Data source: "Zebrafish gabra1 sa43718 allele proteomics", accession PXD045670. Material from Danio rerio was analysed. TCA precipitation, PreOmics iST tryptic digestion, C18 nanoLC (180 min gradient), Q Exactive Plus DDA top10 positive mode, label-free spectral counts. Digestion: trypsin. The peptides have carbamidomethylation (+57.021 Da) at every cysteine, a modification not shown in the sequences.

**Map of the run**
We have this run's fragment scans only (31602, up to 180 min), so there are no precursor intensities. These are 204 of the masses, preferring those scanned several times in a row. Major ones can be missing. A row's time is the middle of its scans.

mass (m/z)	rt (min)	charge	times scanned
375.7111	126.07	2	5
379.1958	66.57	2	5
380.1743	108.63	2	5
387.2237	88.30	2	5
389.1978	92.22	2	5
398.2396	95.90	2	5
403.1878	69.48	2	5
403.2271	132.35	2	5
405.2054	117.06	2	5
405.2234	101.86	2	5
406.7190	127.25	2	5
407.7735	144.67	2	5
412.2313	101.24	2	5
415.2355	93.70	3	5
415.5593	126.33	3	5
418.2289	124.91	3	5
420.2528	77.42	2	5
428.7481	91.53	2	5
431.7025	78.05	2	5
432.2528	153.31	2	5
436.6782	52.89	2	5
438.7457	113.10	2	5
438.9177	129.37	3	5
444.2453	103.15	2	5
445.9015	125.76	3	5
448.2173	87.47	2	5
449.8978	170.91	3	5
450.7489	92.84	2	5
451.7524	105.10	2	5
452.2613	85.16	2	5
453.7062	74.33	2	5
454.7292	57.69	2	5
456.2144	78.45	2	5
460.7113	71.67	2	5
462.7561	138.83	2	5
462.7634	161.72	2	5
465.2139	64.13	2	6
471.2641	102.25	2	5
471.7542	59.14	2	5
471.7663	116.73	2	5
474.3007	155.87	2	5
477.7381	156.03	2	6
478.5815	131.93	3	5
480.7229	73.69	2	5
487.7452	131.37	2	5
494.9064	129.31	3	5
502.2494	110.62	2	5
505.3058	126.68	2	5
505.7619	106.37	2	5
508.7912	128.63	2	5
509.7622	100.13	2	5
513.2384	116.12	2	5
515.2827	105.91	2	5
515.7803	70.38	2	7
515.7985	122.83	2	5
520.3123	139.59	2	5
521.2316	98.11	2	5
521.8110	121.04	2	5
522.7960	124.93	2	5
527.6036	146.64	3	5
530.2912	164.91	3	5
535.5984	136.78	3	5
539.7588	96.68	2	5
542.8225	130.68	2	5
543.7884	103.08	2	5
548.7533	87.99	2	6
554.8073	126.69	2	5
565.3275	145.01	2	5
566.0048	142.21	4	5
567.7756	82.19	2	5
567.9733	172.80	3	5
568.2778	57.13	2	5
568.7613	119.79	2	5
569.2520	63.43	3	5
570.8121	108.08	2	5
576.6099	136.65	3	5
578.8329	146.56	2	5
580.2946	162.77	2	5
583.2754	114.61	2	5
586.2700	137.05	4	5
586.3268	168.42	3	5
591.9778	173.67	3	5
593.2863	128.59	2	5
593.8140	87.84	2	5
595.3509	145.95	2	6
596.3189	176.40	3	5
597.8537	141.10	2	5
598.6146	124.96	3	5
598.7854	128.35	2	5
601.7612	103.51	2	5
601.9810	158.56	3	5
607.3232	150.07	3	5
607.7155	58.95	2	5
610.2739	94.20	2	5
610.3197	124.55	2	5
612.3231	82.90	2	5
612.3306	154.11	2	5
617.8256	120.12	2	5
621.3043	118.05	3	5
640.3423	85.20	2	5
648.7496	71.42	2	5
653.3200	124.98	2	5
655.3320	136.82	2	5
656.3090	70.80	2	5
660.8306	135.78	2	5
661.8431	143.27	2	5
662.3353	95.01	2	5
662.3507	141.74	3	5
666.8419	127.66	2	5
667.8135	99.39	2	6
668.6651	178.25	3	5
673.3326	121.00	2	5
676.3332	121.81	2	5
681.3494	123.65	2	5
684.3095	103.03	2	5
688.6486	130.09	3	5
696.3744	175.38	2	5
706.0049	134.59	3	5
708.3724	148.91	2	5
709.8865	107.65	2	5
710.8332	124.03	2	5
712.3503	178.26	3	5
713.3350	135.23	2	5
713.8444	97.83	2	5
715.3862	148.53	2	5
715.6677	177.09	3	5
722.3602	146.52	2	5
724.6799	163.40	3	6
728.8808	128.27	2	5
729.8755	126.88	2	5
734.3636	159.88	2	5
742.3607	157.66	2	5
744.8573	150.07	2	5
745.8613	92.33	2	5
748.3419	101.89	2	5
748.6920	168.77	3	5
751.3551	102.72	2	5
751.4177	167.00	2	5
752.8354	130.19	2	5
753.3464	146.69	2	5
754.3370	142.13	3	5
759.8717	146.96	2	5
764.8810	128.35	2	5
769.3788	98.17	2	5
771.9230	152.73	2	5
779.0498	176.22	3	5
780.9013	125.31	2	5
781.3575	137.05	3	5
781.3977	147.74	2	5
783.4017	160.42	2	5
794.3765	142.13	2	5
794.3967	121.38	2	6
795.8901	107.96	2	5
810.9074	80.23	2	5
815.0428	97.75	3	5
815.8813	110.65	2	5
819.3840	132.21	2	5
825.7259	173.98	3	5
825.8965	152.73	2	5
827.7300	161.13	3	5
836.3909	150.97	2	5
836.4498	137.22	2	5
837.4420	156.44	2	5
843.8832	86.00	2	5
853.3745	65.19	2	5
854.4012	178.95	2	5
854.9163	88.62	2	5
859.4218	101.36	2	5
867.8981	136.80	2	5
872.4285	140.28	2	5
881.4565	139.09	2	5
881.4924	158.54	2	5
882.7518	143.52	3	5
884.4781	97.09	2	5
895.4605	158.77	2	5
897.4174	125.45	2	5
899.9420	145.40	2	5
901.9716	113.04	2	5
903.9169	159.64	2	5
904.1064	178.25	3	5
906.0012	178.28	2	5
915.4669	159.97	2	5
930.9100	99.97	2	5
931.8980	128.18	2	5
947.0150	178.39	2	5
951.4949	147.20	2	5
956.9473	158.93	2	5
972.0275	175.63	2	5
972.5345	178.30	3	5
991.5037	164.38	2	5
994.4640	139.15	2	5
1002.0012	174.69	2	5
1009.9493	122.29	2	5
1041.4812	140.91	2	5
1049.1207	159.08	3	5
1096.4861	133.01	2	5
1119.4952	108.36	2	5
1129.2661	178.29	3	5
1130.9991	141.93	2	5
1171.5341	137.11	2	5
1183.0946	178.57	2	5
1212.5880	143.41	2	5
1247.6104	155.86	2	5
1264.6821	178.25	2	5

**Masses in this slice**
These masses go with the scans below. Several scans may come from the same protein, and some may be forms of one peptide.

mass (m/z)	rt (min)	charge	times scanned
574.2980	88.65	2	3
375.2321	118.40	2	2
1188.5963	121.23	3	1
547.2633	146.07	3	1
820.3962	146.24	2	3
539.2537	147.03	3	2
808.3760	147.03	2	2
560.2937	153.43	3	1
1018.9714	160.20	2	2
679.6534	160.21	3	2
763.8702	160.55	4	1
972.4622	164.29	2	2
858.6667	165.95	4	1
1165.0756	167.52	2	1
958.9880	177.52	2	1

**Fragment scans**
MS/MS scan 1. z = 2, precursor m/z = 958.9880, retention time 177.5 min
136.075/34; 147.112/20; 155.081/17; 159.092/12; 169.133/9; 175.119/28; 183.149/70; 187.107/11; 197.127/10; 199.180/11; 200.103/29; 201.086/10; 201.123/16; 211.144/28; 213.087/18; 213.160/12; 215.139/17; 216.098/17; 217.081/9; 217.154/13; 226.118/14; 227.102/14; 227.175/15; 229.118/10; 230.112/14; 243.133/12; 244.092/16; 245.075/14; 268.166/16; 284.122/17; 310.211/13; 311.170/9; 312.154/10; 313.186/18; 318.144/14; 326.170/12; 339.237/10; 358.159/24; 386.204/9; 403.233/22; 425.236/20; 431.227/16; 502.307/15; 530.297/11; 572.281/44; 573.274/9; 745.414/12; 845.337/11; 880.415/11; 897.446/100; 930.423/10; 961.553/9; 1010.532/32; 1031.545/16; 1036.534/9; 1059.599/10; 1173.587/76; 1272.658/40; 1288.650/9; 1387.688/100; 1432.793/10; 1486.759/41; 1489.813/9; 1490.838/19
Top candidate: YGPIVDVYIPLDFYSR - highly likely
From: Serine/arginine-rich splicing factor 10 (srsf10b, Q7SZS0)
Identified fragments: 897.446 y7, 1387.688 y11, 1173.587 y9, 183.149 internal PI-CO, 572.281 y4, 1486.759 y12, 1272.658 y10, 136.075 imm(Y), 1010.532 y8, 211.144 internal PI, 175.119 y1, 403.233 a4, 425.236 internal PIVD, 155.081 internal GP, 268.166 internal GPI, 431.227 b4, 201.123 internal LD-CO, 318.144 b3, 310.211 internal PIV, 213.160 internal IV, 326.170 internal PLD, 530.297 b5, 880.415 y7-NH3, 229.118 internal LD

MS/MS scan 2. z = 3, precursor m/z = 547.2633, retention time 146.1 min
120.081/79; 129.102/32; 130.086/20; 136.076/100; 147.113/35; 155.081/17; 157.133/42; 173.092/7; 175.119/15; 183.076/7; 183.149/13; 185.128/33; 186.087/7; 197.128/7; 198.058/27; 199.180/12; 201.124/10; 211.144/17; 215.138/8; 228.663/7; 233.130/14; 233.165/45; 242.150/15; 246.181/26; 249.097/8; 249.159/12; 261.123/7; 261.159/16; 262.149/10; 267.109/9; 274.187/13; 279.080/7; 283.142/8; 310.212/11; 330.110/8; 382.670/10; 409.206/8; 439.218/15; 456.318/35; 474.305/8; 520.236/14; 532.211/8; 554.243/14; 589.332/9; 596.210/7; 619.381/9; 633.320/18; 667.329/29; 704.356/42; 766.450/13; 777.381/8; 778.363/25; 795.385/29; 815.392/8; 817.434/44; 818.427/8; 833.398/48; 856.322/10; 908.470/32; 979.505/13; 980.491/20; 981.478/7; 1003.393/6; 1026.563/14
Top candidate: EAM(+15.99)EHPYFYPIVK - highly likely
From: a variant or close relative of Casein kinase II subunit alpha isoform X1 (csnk2a1, A0AC58HFB8)
Identified fragments: 136.076 imm(Y), 120.081 imm(F), 456.318 y4, 147.113 y1, 129.102 y1-H2O, 246.181 y2, 130.086 y1-NH3, 1026.563 y8, 766.450 y6, 310.212 internal PIV, 856.322 b7-H2O, 619.381 y5, 330.110 b3-H2O, 596.210 b5-H2O, 228.663 y4 2+, 173.092 a2, 183.076 b2-H2O, 1003.393 b8-H2O
Probably mixed in: LFEALEESR/2 at m/z 547.28, with 175.119 y1, 261.159 b2, 262.149 y2, 520.236 y4, 633.320 y5, 704.356 y6, 833.398 y7

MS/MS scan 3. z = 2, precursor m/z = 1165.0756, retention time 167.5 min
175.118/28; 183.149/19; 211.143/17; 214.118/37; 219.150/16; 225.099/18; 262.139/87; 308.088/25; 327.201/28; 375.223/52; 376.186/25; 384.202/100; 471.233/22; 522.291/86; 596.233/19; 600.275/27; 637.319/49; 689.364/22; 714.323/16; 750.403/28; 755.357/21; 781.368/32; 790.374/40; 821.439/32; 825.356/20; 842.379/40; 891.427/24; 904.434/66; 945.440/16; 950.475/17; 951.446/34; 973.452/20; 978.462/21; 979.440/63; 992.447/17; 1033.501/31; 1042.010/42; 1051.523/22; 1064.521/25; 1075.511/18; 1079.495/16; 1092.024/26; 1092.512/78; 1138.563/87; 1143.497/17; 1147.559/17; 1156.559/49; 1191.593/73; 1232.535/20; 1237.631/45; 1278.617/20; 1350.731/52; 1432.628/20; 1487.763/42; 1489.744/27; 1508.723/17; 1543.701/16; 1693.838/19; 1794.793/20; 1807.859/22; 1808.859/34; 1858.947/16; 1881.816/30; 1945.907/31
Top candidate: FVHSENQHLVSTEALDFLDK - almost certain
From: Casein kinase II subunit alpha isoform X1 (csnk2a1, A0AC58HFB8)
Identified fragments: 384.202 b3, 1138.563 y10, 262.139 y2, 522.291 y4, 1092.512 b9, 1191.593 b10, 904.434 b16 2+, 979.440 b8, 1350.731 y12, 375.223 y3, 637.319 y5, 1156.559 p-NH3 2+, 1237.631 y11, 1042.010 y18 2+, 1487.763 y13, 842.379 b7, 790.374 b14 2+, 951.446 a8, 1808.859 b16 isotope, 781.368 b14-H2O 2+, 821.439 y7, 750.403 y6, 600.275 b5, 1092.024 b19 2+, 1064.521 a9, 376.186 internal LDF, 471.233 b4, 1051.523 y9, 1807.859 b16, 1278.617 b11, 825.356 b7-NH3, 225.099 internal HS, 1075.511 b9-NH3, 950.475 y8, 1508.723 b13, 219.150 a2, 714.323 b6

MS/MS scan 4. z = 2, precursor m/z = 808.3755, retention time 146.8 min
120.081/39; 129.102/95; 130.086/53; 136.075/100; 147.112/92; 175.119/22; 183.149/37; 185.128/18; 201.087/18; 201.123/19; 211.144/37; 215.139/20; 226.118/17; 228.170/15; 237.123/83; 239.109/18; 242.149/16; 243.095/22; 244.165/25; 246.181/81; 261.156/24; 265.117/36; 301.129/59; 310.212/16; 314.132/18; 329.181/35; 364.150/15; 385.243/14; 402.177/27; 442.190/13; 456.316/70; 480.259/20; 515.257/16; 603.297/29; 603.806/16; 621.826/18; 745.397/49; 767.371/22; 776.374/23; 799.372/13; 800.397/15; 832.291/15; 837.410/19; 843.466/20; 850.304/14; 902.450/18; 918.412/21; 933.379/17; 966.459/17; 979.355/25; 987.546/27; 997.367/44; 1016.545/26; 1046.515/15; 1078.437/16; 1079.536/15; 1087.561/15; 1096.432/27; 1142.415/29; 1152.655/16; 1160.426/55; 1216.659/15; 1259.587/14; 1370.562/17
Top candidate: EAM(+15.99)DHSYFYPIVK - almost certain
From: Casein kinase II subunit alpha isoform X1 (csnk2a1, A0AC58HFB8)
Identified fragments: 136.075 imm(Y), 129.102 y1-H2O, 147.112 y1, 246.181 y2, 456.316 y4, 1160.426 b9, 130.086 y1-NH3, 997.367 b8, 120.081 imm(F), 1142.415 b9-H2O, 1096.432 b9-CH4SO, 1016.545 y8, 979.355 b8-H2O, 776.374 p-CH4SO 2+, 201.087 b2, 1370.562 b11, 310.212 internal PIV, 832.291 b7-H2O, 228.170 y2-H2O, 850.304 b7, 799.372 p-H2O 2+

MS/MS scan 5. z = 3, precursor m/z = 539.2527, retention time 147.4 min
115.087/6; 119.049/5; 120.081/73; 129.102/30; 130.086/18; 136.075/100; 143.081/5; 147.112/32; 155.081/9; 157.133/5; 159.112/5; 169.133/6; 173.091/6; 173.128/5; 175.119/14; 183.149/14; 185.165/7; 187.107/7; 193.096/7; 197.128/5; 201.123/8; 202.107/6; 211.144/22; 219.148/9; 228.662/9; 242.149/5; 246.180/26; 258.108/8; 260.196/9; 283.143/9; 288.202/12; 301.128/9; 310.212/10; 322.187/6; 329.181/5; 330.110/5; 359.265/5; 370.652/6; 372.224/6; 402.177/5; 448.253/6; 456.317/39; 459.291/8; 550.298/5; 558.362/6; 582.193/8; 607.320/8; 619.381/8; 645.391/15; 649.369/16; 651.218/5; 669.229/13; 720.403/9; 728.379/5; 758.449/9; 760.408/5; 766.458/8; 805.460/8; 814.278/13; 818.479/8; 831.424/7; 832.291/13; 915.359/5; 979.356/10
Same neutral mass as scan 4, at another charge. The peaks in common include that scan's y1, y2 and y4.
Top candidate: EAM(+15.99)DHSYFYPIVK - almost certain
From: Casein kinase II subunit alpha isoform X1 (csnk2a1, A0AC58HFB8)
Identified fragments: 136.075 imm(Y), 120.081 imm(F), 456.317 y4, 147.112 y1, 129.102 y1-H2O, 246.180 y2, 211.144 internal PI, 130.086 y1-NH3, 183.149 internal PI-CO, 669.229 b6-H2O, 832.291 b7-H2O, 979.356 b8-H2O, 310.212 internal PIV, 228.662 y4 2+, 619.381 y5, 582.193 b5-H2O, 173.091 a2, 330.110 b3-H2O, 359.265 y3

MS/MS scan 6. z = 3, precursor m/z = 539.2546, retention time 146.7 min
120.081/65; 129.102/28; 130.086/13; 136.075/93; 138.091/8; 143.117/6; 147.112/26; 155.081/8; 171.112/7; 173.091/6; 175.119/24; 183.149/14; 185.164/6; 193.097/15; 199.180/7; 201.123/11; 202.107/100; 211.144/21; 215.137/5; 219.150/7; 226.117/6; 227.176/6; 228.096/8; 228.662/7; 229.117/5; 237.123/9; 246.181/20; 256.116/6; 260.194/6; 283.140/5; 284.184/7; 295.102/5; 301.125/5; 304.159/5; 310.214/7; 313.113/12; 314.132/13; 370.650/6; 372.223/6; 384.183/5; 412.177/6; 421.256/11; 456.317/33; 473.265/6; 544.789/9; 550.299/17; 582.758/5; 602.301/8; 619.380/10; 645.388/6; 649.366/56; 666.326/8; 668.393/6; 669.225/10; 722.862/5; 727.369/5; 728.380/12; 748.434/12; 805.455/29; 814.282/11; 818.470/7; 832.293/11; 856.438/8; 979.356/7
Same neutral mass as scan 4, at another charge and at about the same time. The peaks in common include that scan's y1, y2 and y4.
Top candidate: EAM(+15.99)DHSYFYPIVK - highly likely
From: Casein kinase II subunit alpha isoform X1 (csnk2a1, A0AC58HFB8)
Identified fragments: 136.075 imm(Y), 120.081 imm(F), 456.317 y4, 129.102 y1-H2O, 147.112 y1, 246.181 y2, 130.086 y1-NH3, 832.293 b7-H2O, 669.225 b6-H2O, 619.380 y5, 310.214 internal PIV, 979.356 b8-H2O, 228.662 y4 2+, 173.091 a2
Probably mixed in: DGTGVVEFVR/2 at m/z 539.78, with 175.119 y1, 421.256 y3, 550.299 y4, 649.366 y5, 748.434 y6, 805.455 y7

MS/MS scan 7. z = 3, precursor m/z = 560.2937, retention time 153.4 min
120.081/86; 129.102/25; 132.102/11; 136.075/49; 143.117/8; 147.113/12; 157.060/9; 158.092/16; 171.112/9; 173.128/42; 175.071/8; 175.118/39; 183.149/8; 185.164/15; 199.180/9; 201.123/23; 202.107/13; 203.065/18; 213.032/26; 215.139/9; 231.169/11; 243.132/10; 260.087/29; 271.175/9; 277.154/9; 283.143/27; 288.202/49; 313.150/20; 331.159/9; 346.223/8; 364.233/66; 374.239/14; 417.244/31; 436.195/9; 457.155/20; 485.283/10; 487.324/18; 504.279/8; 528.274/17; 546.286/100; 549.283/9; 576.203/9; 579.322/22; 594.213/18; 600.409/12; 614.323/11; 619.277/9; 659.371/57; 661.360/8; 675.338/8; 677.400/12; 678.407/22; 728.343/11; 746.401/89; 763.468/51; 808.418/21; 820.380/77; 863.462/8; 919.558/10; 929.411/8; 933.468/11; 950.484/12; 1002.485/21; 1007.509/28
Top candidate: LIHPDEDISLEELR - almost certain
From: BUB3-interacting and GLEBS motif-containing protein ZNF207a isoform X1 (znf207a, A0A8M3B100)
Identified fragments: 546.286 y4, 746.401 y6, 820.380 b7, 364.233 b3, 659.371 y5, 288.202 y2, 173.128 internal IS-CO, 175.118 y1, 417.244 y3, 201.123 internal IS, 1002.485 b9-H2O, 457.155 internal PDED, 528.274 y4-H2O, 158.092 y1-NH3, 933.468 b8, 243.132 internal LE, 215.139 internal LE-CO, 199.180 a2, 271.175 y2-NH3, 346.223 b3-H2O

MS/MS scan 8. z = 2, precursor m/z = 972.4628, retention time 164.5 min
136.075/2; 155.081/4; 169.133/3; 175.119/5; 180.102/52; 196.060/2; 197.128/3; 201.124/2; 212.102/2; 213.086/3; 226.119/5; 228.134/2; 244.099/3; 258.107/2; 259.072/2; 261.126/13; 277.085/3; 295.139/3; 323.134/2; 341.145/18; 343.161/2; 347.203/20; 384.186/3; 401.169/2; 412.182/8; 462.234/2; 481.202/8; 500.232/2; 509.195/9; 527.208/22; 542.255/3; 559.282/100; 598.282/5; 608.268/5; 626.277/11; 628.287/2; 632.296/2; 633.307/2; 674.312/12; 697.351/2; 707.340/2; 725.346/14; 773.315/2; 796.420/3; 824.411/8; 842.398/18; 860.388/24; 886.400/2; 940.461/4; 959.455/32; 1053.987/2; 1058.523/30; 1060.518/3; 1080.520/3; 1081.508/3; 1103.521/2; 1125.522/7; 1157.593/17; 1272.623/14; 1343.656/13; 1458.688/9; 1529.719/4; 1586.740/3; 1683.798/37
Top candidate: IM(+15.99)PGADADVVVWDPDATR - almost certain
From: Collapsin response mediator protein 5.2 (dpysl5b, Q52PJ8)
Identified fragments: 559.282 y5, 1683.798 y16, 959.455 y8, 1058.523 y9, 860.388 y7, 527.208 internal PGADAD, 347.203 y3, 842.398 y16 2+, 341.145 internal PGAD, 1157.593 y10, 1272.623 y11, 1343.656 y12, 261.126 b2, 674.312 y6, 1458.688 y13, 412.182 internal PGADA, 175.119 y1, 226.119 internal PGA, 155.081 internal PG, 1529.719 y14, 940.461 p-CH4SO 2+, 1586.740 y15, 542.255 y5-NH3, 197.128 b2-CH4SO, 213.086 internal DP, 258.107 internal ADA, 886.400 b9, 401.169 internal DADV, 462.234 y4

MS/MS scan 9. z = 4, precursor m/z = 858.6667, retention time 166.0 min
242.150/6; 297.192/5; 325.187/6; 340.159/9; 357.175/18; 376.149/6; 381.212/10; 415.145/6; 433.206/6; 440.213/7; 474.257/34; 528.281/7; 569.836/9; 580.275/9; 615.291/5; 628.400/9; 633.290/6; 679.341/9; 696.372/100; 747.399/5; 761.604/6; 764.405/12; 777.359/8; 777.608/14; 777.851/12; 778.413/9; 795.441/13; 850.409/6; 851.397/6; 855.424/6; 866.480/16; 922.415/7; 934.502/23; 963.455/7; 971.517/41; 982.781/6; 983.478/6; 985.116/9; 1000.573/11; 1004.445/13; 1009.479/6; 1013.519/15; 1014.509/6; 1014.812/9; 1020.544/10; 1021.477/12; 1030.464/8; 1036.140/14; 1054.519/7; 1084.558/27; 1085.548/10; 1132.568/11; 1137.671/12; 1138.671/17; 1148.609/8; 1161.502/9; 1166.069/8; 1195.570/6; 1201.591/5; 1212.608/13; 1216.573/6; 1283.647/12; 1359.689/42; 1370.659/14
Top candidate: LVIPGGIDSSVHLHQTFM(+15.99)NAHTQDDFYSGTK - about even
From: Collapsin response mediator protein 5.2 (dpysl5b, Q52PJ8), if the peptide is right
Identified fragments: 777.608 y28 4+ isotope, 1036.140 y28 3+, 777.851 y28 4+ 2nd isotope, 1161.502 y10, 777.359 y28 4+

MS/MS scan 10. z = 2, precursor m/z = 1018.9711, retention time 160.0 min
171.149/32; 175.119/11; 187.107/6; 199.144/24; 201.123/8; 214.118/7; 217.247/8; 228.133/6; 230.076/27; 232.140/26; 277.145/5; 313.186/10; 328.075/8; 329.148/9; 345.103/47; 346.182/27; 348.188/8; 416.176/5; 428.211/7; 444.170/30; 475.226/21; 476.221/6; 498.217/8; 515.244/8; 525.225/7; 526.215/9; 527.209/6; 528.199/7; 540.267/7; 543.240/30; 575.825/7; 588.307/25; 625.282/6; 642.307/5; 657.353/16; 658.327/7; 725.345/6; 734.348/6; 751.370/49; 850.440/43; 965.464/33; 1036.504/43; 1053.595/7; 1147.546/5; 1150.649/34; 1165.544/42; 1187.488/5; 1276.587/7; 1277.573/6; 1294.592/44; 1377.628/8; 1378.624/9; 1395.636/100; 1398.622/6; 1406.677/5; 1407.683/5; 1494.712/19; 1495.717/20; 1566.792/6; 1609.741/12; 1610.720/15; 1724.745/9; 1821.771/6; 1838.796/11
Top candidate: VVNDDVTEEADVYLENGR - almost certain
From: Collapsin response mediator protein 5.2 (dpysl5b, Q52PJ8)
Identified fragments: 1395.636 y12, 751.370 y6, 345.103 internal NDD, 1294.592 y11, 1036.504 y9, 850.440 y7, 1165.544 y10, 965.464 y8, 171.149 a2, 543.240 b5, 444.170 internal VNDD, 230.076 internal ND, 346.182 y3, 232.140 y2, 588.307 y5, 199.144 b2, 475.226 y4, 1495.717 y13 isotope, 1494.712 y13, 1609.741 y14, 175.119 y1, 1838.796 y16, 313.186 b3, 526.215 b5-NH3, 1724.745 y15, 1378.624 y12-NH3, 1377.628 y12-H2O, 515.244 a5, 201.123 internal VT, 428.211 b4, 525.225 b5-H2O, 1276.587 y11-H2O, 214.118 internal VN, 1277.573 y11-NH3, 1821.771 y16-NH3, 625.282 b6-NH3, 725.345 b7-H2O, 734.348 y6-NH3, 1147.546 y10-H2O, 642.307 b6

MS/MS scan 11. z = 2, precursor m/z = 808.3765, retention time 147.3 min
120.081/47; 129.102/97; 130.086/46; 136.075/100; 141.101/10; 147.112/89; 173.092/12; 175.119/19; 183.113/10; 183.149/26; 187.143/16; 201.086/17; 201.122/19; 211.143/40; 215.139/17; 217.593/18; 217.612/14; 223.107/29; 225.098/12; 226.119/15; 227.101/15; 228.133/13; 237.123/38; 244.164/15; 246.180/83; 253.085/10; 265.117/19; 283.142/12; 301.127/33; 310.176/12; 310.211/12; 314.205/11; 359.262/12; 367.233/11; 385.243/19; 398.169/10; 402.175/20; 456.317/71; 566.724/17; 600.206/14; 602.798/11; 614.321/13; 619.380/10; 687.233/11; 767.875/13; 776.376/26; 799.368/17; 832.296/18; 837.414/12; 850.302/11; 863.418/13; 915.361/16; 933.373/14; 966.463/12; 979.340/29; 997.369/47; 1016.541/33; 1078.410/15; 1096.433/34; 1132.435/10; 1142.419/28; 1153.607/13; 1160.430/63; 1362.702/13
Same precursor as scan 4. Recurring here: scan 4's b2, b7, b8, b9, y1, y2, y4 and y8.
Top candidate: EAM(+15.99)DHSYFYPIVK - almost certain
From: Casein kinase II subunit alpha isoform X1 (csnk2a1, A0AC58HFB8)
Identified fragments: 136.075 imm(Y), 129.102 y1-H2O, 147.112 y1, 246.180 y2, 456.317 y4, 1160.430 b9, 997.369 b8, 120.081 imm(F), 130.086 y1-NH3, 211.143 internal PI, 1096.433 b9-CH4SO, 1016.541 y8, 1142.419 b9-H2O, 183.149 internal PI-CO, 776.376 p-CH4SO 2+, 832.296 b7-H2O, 201.086 b2, 799.368 p-H2O 2+, 600.206 b5, 933.373 b8-CH4SO, 1153.607 y9, 310.211 internal PIV, 173.092 a2, 359.262 y3, 225.098 internal HS, 850.302 b7, 687.233 b6, 619.380 y5, 1132.435 a9, 398.169 internal SYF

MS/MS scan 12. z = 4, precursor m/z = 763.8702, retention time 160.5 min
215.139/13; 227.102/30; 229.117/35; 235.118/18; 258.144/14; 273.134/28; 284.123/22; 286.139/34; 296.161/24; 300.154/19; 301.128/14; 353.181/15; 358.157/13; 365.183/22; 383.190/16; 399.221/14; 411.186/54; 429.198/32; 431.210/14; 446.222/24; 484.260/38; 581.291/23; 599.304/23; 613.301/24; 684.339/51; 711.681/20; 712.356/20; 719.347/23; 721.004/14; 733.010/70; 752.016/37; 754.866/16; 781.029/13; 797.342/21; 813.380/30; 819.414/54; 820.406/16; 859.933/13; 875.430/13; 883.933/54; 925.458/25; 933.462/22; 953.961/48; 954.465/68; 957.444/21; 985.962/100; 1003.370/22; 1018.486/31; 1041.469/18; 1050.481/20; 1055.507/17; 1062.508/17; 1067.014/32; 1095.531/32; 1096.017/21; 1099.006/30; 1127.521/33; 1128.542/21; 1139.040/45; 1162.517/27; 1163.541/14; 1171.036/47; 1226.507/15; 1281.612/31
Top candidate: EALDLGISGPEGM(+15.99)EISRPEELEAEATHR - almost certain
From: Collapsin response mediator protein 5.2 (dpysl5b, Q52PJ8)
Identified fragments: 985.962 y17 2+, 733.010 y19 3+, 954.465 y17-CH4SO 2+ isotope, 883.933 y15 2+, 819.414 y14 2+, 411.186 b4-H2O, 684.339 y6, 953.961 y17-CH4SO 2+, 1171.036 y21 2+, 1139.040 y21-CH4SO 2+, 484.260 y4, 752.016 y20 3+, 229.117 internal LD, 286.139 internal DLG, 1127.521 y20 2+, 429.198 b4, 1067.014 y19-CH4SO 2+, 1018.486 y18-CH4SO 2+, 1281.612 y11, 227.102 internal PE, 813.380 y7, 1099.006 y19 2+, 1162.517 y21-NH3 2+, 925.458 y16-CH4SO 2+, 296.161 b3-H2O, 613.301 y5, 581.291 b6-H2O, 719.347 y12 2+, 599.304 b6, 284.123 internal GPE, 957.444 y16 2+, 1050.481 y18 2+, 300.154 internal ALD, 1041.469 y18-H2O 2+, 1055.507 y9, 258.144 internal GIS, 399.221 internal LDLG, 781.029 y21 3+, 875.430 y24 3+

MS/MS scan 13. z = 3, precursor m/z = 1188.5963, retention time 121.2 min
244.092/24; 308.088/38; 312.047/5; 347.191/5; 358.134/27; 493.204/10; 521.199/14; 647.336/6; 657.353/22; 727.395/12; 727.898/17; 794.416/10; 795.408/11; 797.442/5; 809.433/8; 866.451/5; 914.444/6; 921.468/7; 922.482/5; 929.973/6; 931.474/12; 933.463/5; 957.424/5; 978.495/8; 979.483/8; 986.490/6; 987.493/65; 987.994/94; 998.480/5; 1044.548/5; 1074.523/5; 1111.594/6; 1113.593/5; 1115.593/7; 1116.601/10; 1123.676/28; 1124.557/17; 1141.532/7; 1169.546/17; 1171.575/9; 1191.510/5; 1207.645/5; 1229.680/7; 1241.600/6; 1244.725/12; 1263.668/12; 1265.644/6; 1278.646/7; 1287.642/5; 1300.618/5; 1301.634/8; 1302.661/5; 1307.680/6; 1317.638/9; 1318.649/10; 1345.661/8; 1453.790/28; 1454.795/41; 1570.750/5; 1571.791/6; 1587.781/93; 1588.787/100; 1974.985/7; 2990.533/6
Top candidate: no reliable match

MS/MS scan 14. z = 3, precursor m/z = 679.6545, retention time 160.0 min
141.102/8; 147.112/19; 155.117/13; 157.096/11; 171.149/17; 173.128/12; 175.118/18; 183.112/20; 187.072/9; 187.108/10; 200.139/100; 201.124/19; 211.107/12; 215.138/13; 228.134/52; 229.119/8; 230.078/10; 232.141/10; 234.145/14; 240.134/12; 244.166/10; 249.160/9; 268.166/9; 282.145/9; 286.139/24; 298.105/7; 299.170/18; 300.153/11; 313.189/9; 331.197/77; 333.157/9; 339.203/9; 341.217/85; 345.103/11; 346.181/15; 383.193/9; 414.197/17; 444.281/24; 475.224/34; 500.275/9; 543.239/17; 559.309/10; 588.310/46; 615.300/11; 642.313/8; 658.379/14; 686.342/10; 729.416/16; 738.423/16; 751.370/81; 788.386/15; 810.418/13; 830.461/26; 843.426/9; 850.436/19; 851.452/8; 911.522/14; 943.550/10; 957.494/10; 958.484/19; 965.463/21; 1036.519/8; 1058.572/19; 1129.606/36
The same neutral mass as scan 10, in a different charge state and at about the same time. The peaks in common include scan 10's y2, y3, y4, y5, y6, y7, y8 and y9.
Top candidate: VVNDDVTEEADVYLENGR - almost certain
From: Collapsin response mediator protein 5.2 (dpysl5b, Q52PJ8)
Identified fragments: 751.370 y6, 588.310 y5, 475.224 y4, 286.139 internal ADV, 965.463 y8, 850.436 y7, 175.118 y1, 543.239 b5, 171.149 a2, 346.181 y3, 345.103 internal NDD, 232.141 y2, 313.189 b3, 1036.519 y9, 642.313 b6
Probably mixed in: NLADLTAVDIPSK/2 at m/z 678.87, with 147.112 y1, 228.134 b2, 234.145 y2, 299.170 b3, 331.197 y3, 414.197 b4, 444.281 y4, 559.309 y5, 658.379 y6, 729.416 y7, 830.461 y8, 1058.572 y10, 1129.606 y11

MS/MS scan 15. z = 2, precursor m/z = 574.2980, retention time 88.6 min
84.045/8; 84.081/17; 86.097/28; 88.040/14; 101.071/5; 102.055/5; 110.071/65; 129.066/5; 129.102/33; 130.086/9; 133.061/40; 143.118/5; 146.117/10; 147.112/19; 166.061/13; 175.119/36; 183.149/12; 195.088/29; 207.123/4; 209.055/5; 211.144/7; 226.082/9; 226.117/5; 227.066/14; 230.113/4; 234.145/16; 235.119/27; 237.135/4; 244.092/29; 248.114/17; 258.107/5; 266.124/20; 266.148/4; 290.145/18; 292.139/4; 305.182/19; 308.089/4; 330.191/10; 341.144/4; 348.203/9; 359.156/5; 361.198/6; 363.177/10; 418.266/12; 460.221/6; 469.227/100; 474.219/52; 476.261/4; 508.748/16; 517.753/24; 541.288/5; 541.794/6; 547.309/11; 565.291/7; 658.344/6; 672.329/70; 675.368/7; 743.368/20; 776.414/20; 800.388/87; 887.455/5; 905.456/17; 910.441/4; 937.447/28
Top candidate: IPHGAPGVEDR - almost certain
From: Collapsin response mediator protein 5.2 (dpysl5b, Q52PJ8)
Identified fragments: 469.227 y9 2+, 800.388 y8, 672.329 y6, 110.071 imm(H), 175.119 y1, 195.088 internal HG, 86.097 imm(L/I), 937.447 y9, 235.119 internal PH, 517.753 y10 2+, 266.124 internal HGA, 743.368 y7, 290.145 y2, 508.748 y10-H2O 2+, 88.040 imm(D), 183.149 a2, 363.177 internal PHGA, 330.191 b3-H2O, 348.203 b3, 84.045 imm(E-H2O), 211.144 b2, 565.291 p-H2O 2+, 460.221 y9-H2O 2+, 129.066 internal GA, 102.055 imm(E), 101.071 internal GA-CO, 226.117 internal GAP, 292.139 internal PHG, 207.123 internal PH-CO, 476.261 b5

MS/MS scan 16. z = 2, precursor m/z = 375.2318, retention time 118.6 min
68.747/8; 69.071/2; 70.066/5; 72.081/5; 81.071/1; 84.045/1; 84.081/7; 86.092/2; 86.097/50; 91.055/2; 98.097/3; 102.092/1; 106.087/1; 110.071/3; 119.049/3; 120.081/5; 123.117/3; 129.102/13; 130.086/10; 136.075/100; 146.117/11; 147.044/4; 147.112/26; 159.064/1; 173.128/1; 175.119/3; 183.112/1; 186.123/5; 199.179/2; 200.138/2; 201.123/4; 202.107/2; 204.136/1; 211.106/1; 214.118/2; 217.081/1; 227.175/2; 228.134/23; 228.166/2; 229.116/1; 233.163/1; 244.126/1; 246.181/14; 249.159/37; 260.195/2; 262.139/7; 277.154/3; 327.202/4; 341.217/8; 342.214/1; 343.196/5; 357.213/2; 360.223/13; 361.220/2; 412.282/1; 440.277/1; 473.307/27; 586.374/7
Top candidate: unidentified

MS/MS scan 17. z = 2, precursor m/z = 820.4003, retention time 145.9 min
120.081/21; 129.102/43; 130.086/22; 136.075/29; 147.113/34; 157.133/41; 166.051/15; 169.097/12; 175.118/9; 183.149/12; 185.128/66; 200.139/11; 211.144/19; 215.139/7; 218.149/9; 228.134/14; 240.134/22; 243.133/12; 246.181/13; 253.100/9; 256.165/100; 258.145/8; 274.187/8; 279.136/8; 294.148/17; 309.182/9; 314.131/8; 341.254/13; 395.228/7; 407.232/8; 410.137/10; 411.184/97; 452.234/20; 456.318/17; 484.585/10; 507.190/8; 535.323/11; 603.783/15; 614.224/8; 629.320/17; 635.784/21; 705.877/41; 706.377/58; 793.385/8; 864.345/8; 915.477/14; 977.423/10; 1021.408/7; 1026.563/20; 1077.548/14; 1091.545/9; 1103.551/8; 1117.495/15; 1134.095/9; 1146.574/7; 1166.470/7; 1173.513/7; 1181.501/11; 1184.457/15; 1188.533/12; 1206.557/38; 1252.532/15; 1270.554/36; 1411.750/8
The same neutral mass as scan 2, at another charge and at about the same time. Recurring here: scan 2's y1, y2, y4 and y8.
Top candidate: EAM(+15.99)EHPYFYPIVK - more likely than not or ALAIPGSSENEYIM(+15.99)K selected as M+1 - less likely
The fragments do not clearly separate these candidates.
From: a variant or close relative of Casein kinase II subunit alpha isoform X1 (csnk2a1, A0AC58HFB8), if the peptide is right
Identified fragments (first sequence): 129.102 y1-H2O, 147.113 y1, 136.075 imm(Y), 130.086 y1-NH3, 120.081 imm(F), 1026.563 y8, 456.318 y4, 341.254 y3-H2O, 246.181 y2, 614.224 b5, 1021.408 b8, 1166.470 b9-H2O

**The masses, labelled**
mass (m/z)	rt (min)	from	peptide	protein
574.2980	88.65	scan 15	IPHGAPGVEDR	dpysl5b
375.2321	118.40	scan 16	unknown	-
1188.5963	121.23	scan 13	unknown	-
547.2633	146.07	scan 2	EAM(+15.99)EHPYFYPIVK	a variant or close relative of csnk2a1
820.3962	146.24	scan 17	EAM(+15.99)EHPYFYPIVK (uncertain)	a variant or close relative of csnk2a1, if the peptide is right
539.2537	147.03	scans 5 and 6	EAM(+15.99)DHSYFYPIVK	csnk2a1
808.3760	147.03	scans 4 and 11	EAM(+15.99)DHSYFYPIVK	csnk2a1
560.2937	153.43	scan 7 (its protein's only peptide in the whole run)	LIHPDEDISLEELR	znf207a (rests on one peptide)
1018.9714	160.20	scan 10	VVNDDVTEEADVYLENGR	dpysl5b
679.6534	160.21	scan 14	VVNDDVTEEADVYLENGR	dpysl5b
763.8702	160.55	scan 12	EALDLGISGPEGM(+15.99)EISRPEELEAEATHR	dpysl5b
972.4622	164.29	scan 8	IM(+15.99)PGADADVVVWDPDATR	dpysl5b
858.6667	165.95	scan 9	LVIPGGIDSSVHLHQTFM(+15.99)NAHTQDDFYSGTK (uncertain)	dpysl5b, if the peptide is right
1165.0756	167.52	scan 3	FVHSENQHLVSTEALDFLDK	csnk2a1
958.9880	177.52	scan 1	YGPIVDVYIPLDFYSR	srsf10b

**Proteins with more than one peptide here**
- Scans 2, 3, 4, 5, 6 and 11: 3 peptides of Casein kinase II subunit alpha isoform X1 (csnk2a1, A0AC58HFB8) or of its close relatives. Scan 17 may belong here too.
- Scans 8, 10, 12, 14 and 15: 4 peptides of Collapsin response mediator protein 5.2 (dpysl5b, Q52PJ8). These scans cover residues 18-35, 205-232, 345-355 and 395-412 of its 568 residues. Scan 9 may belong here too.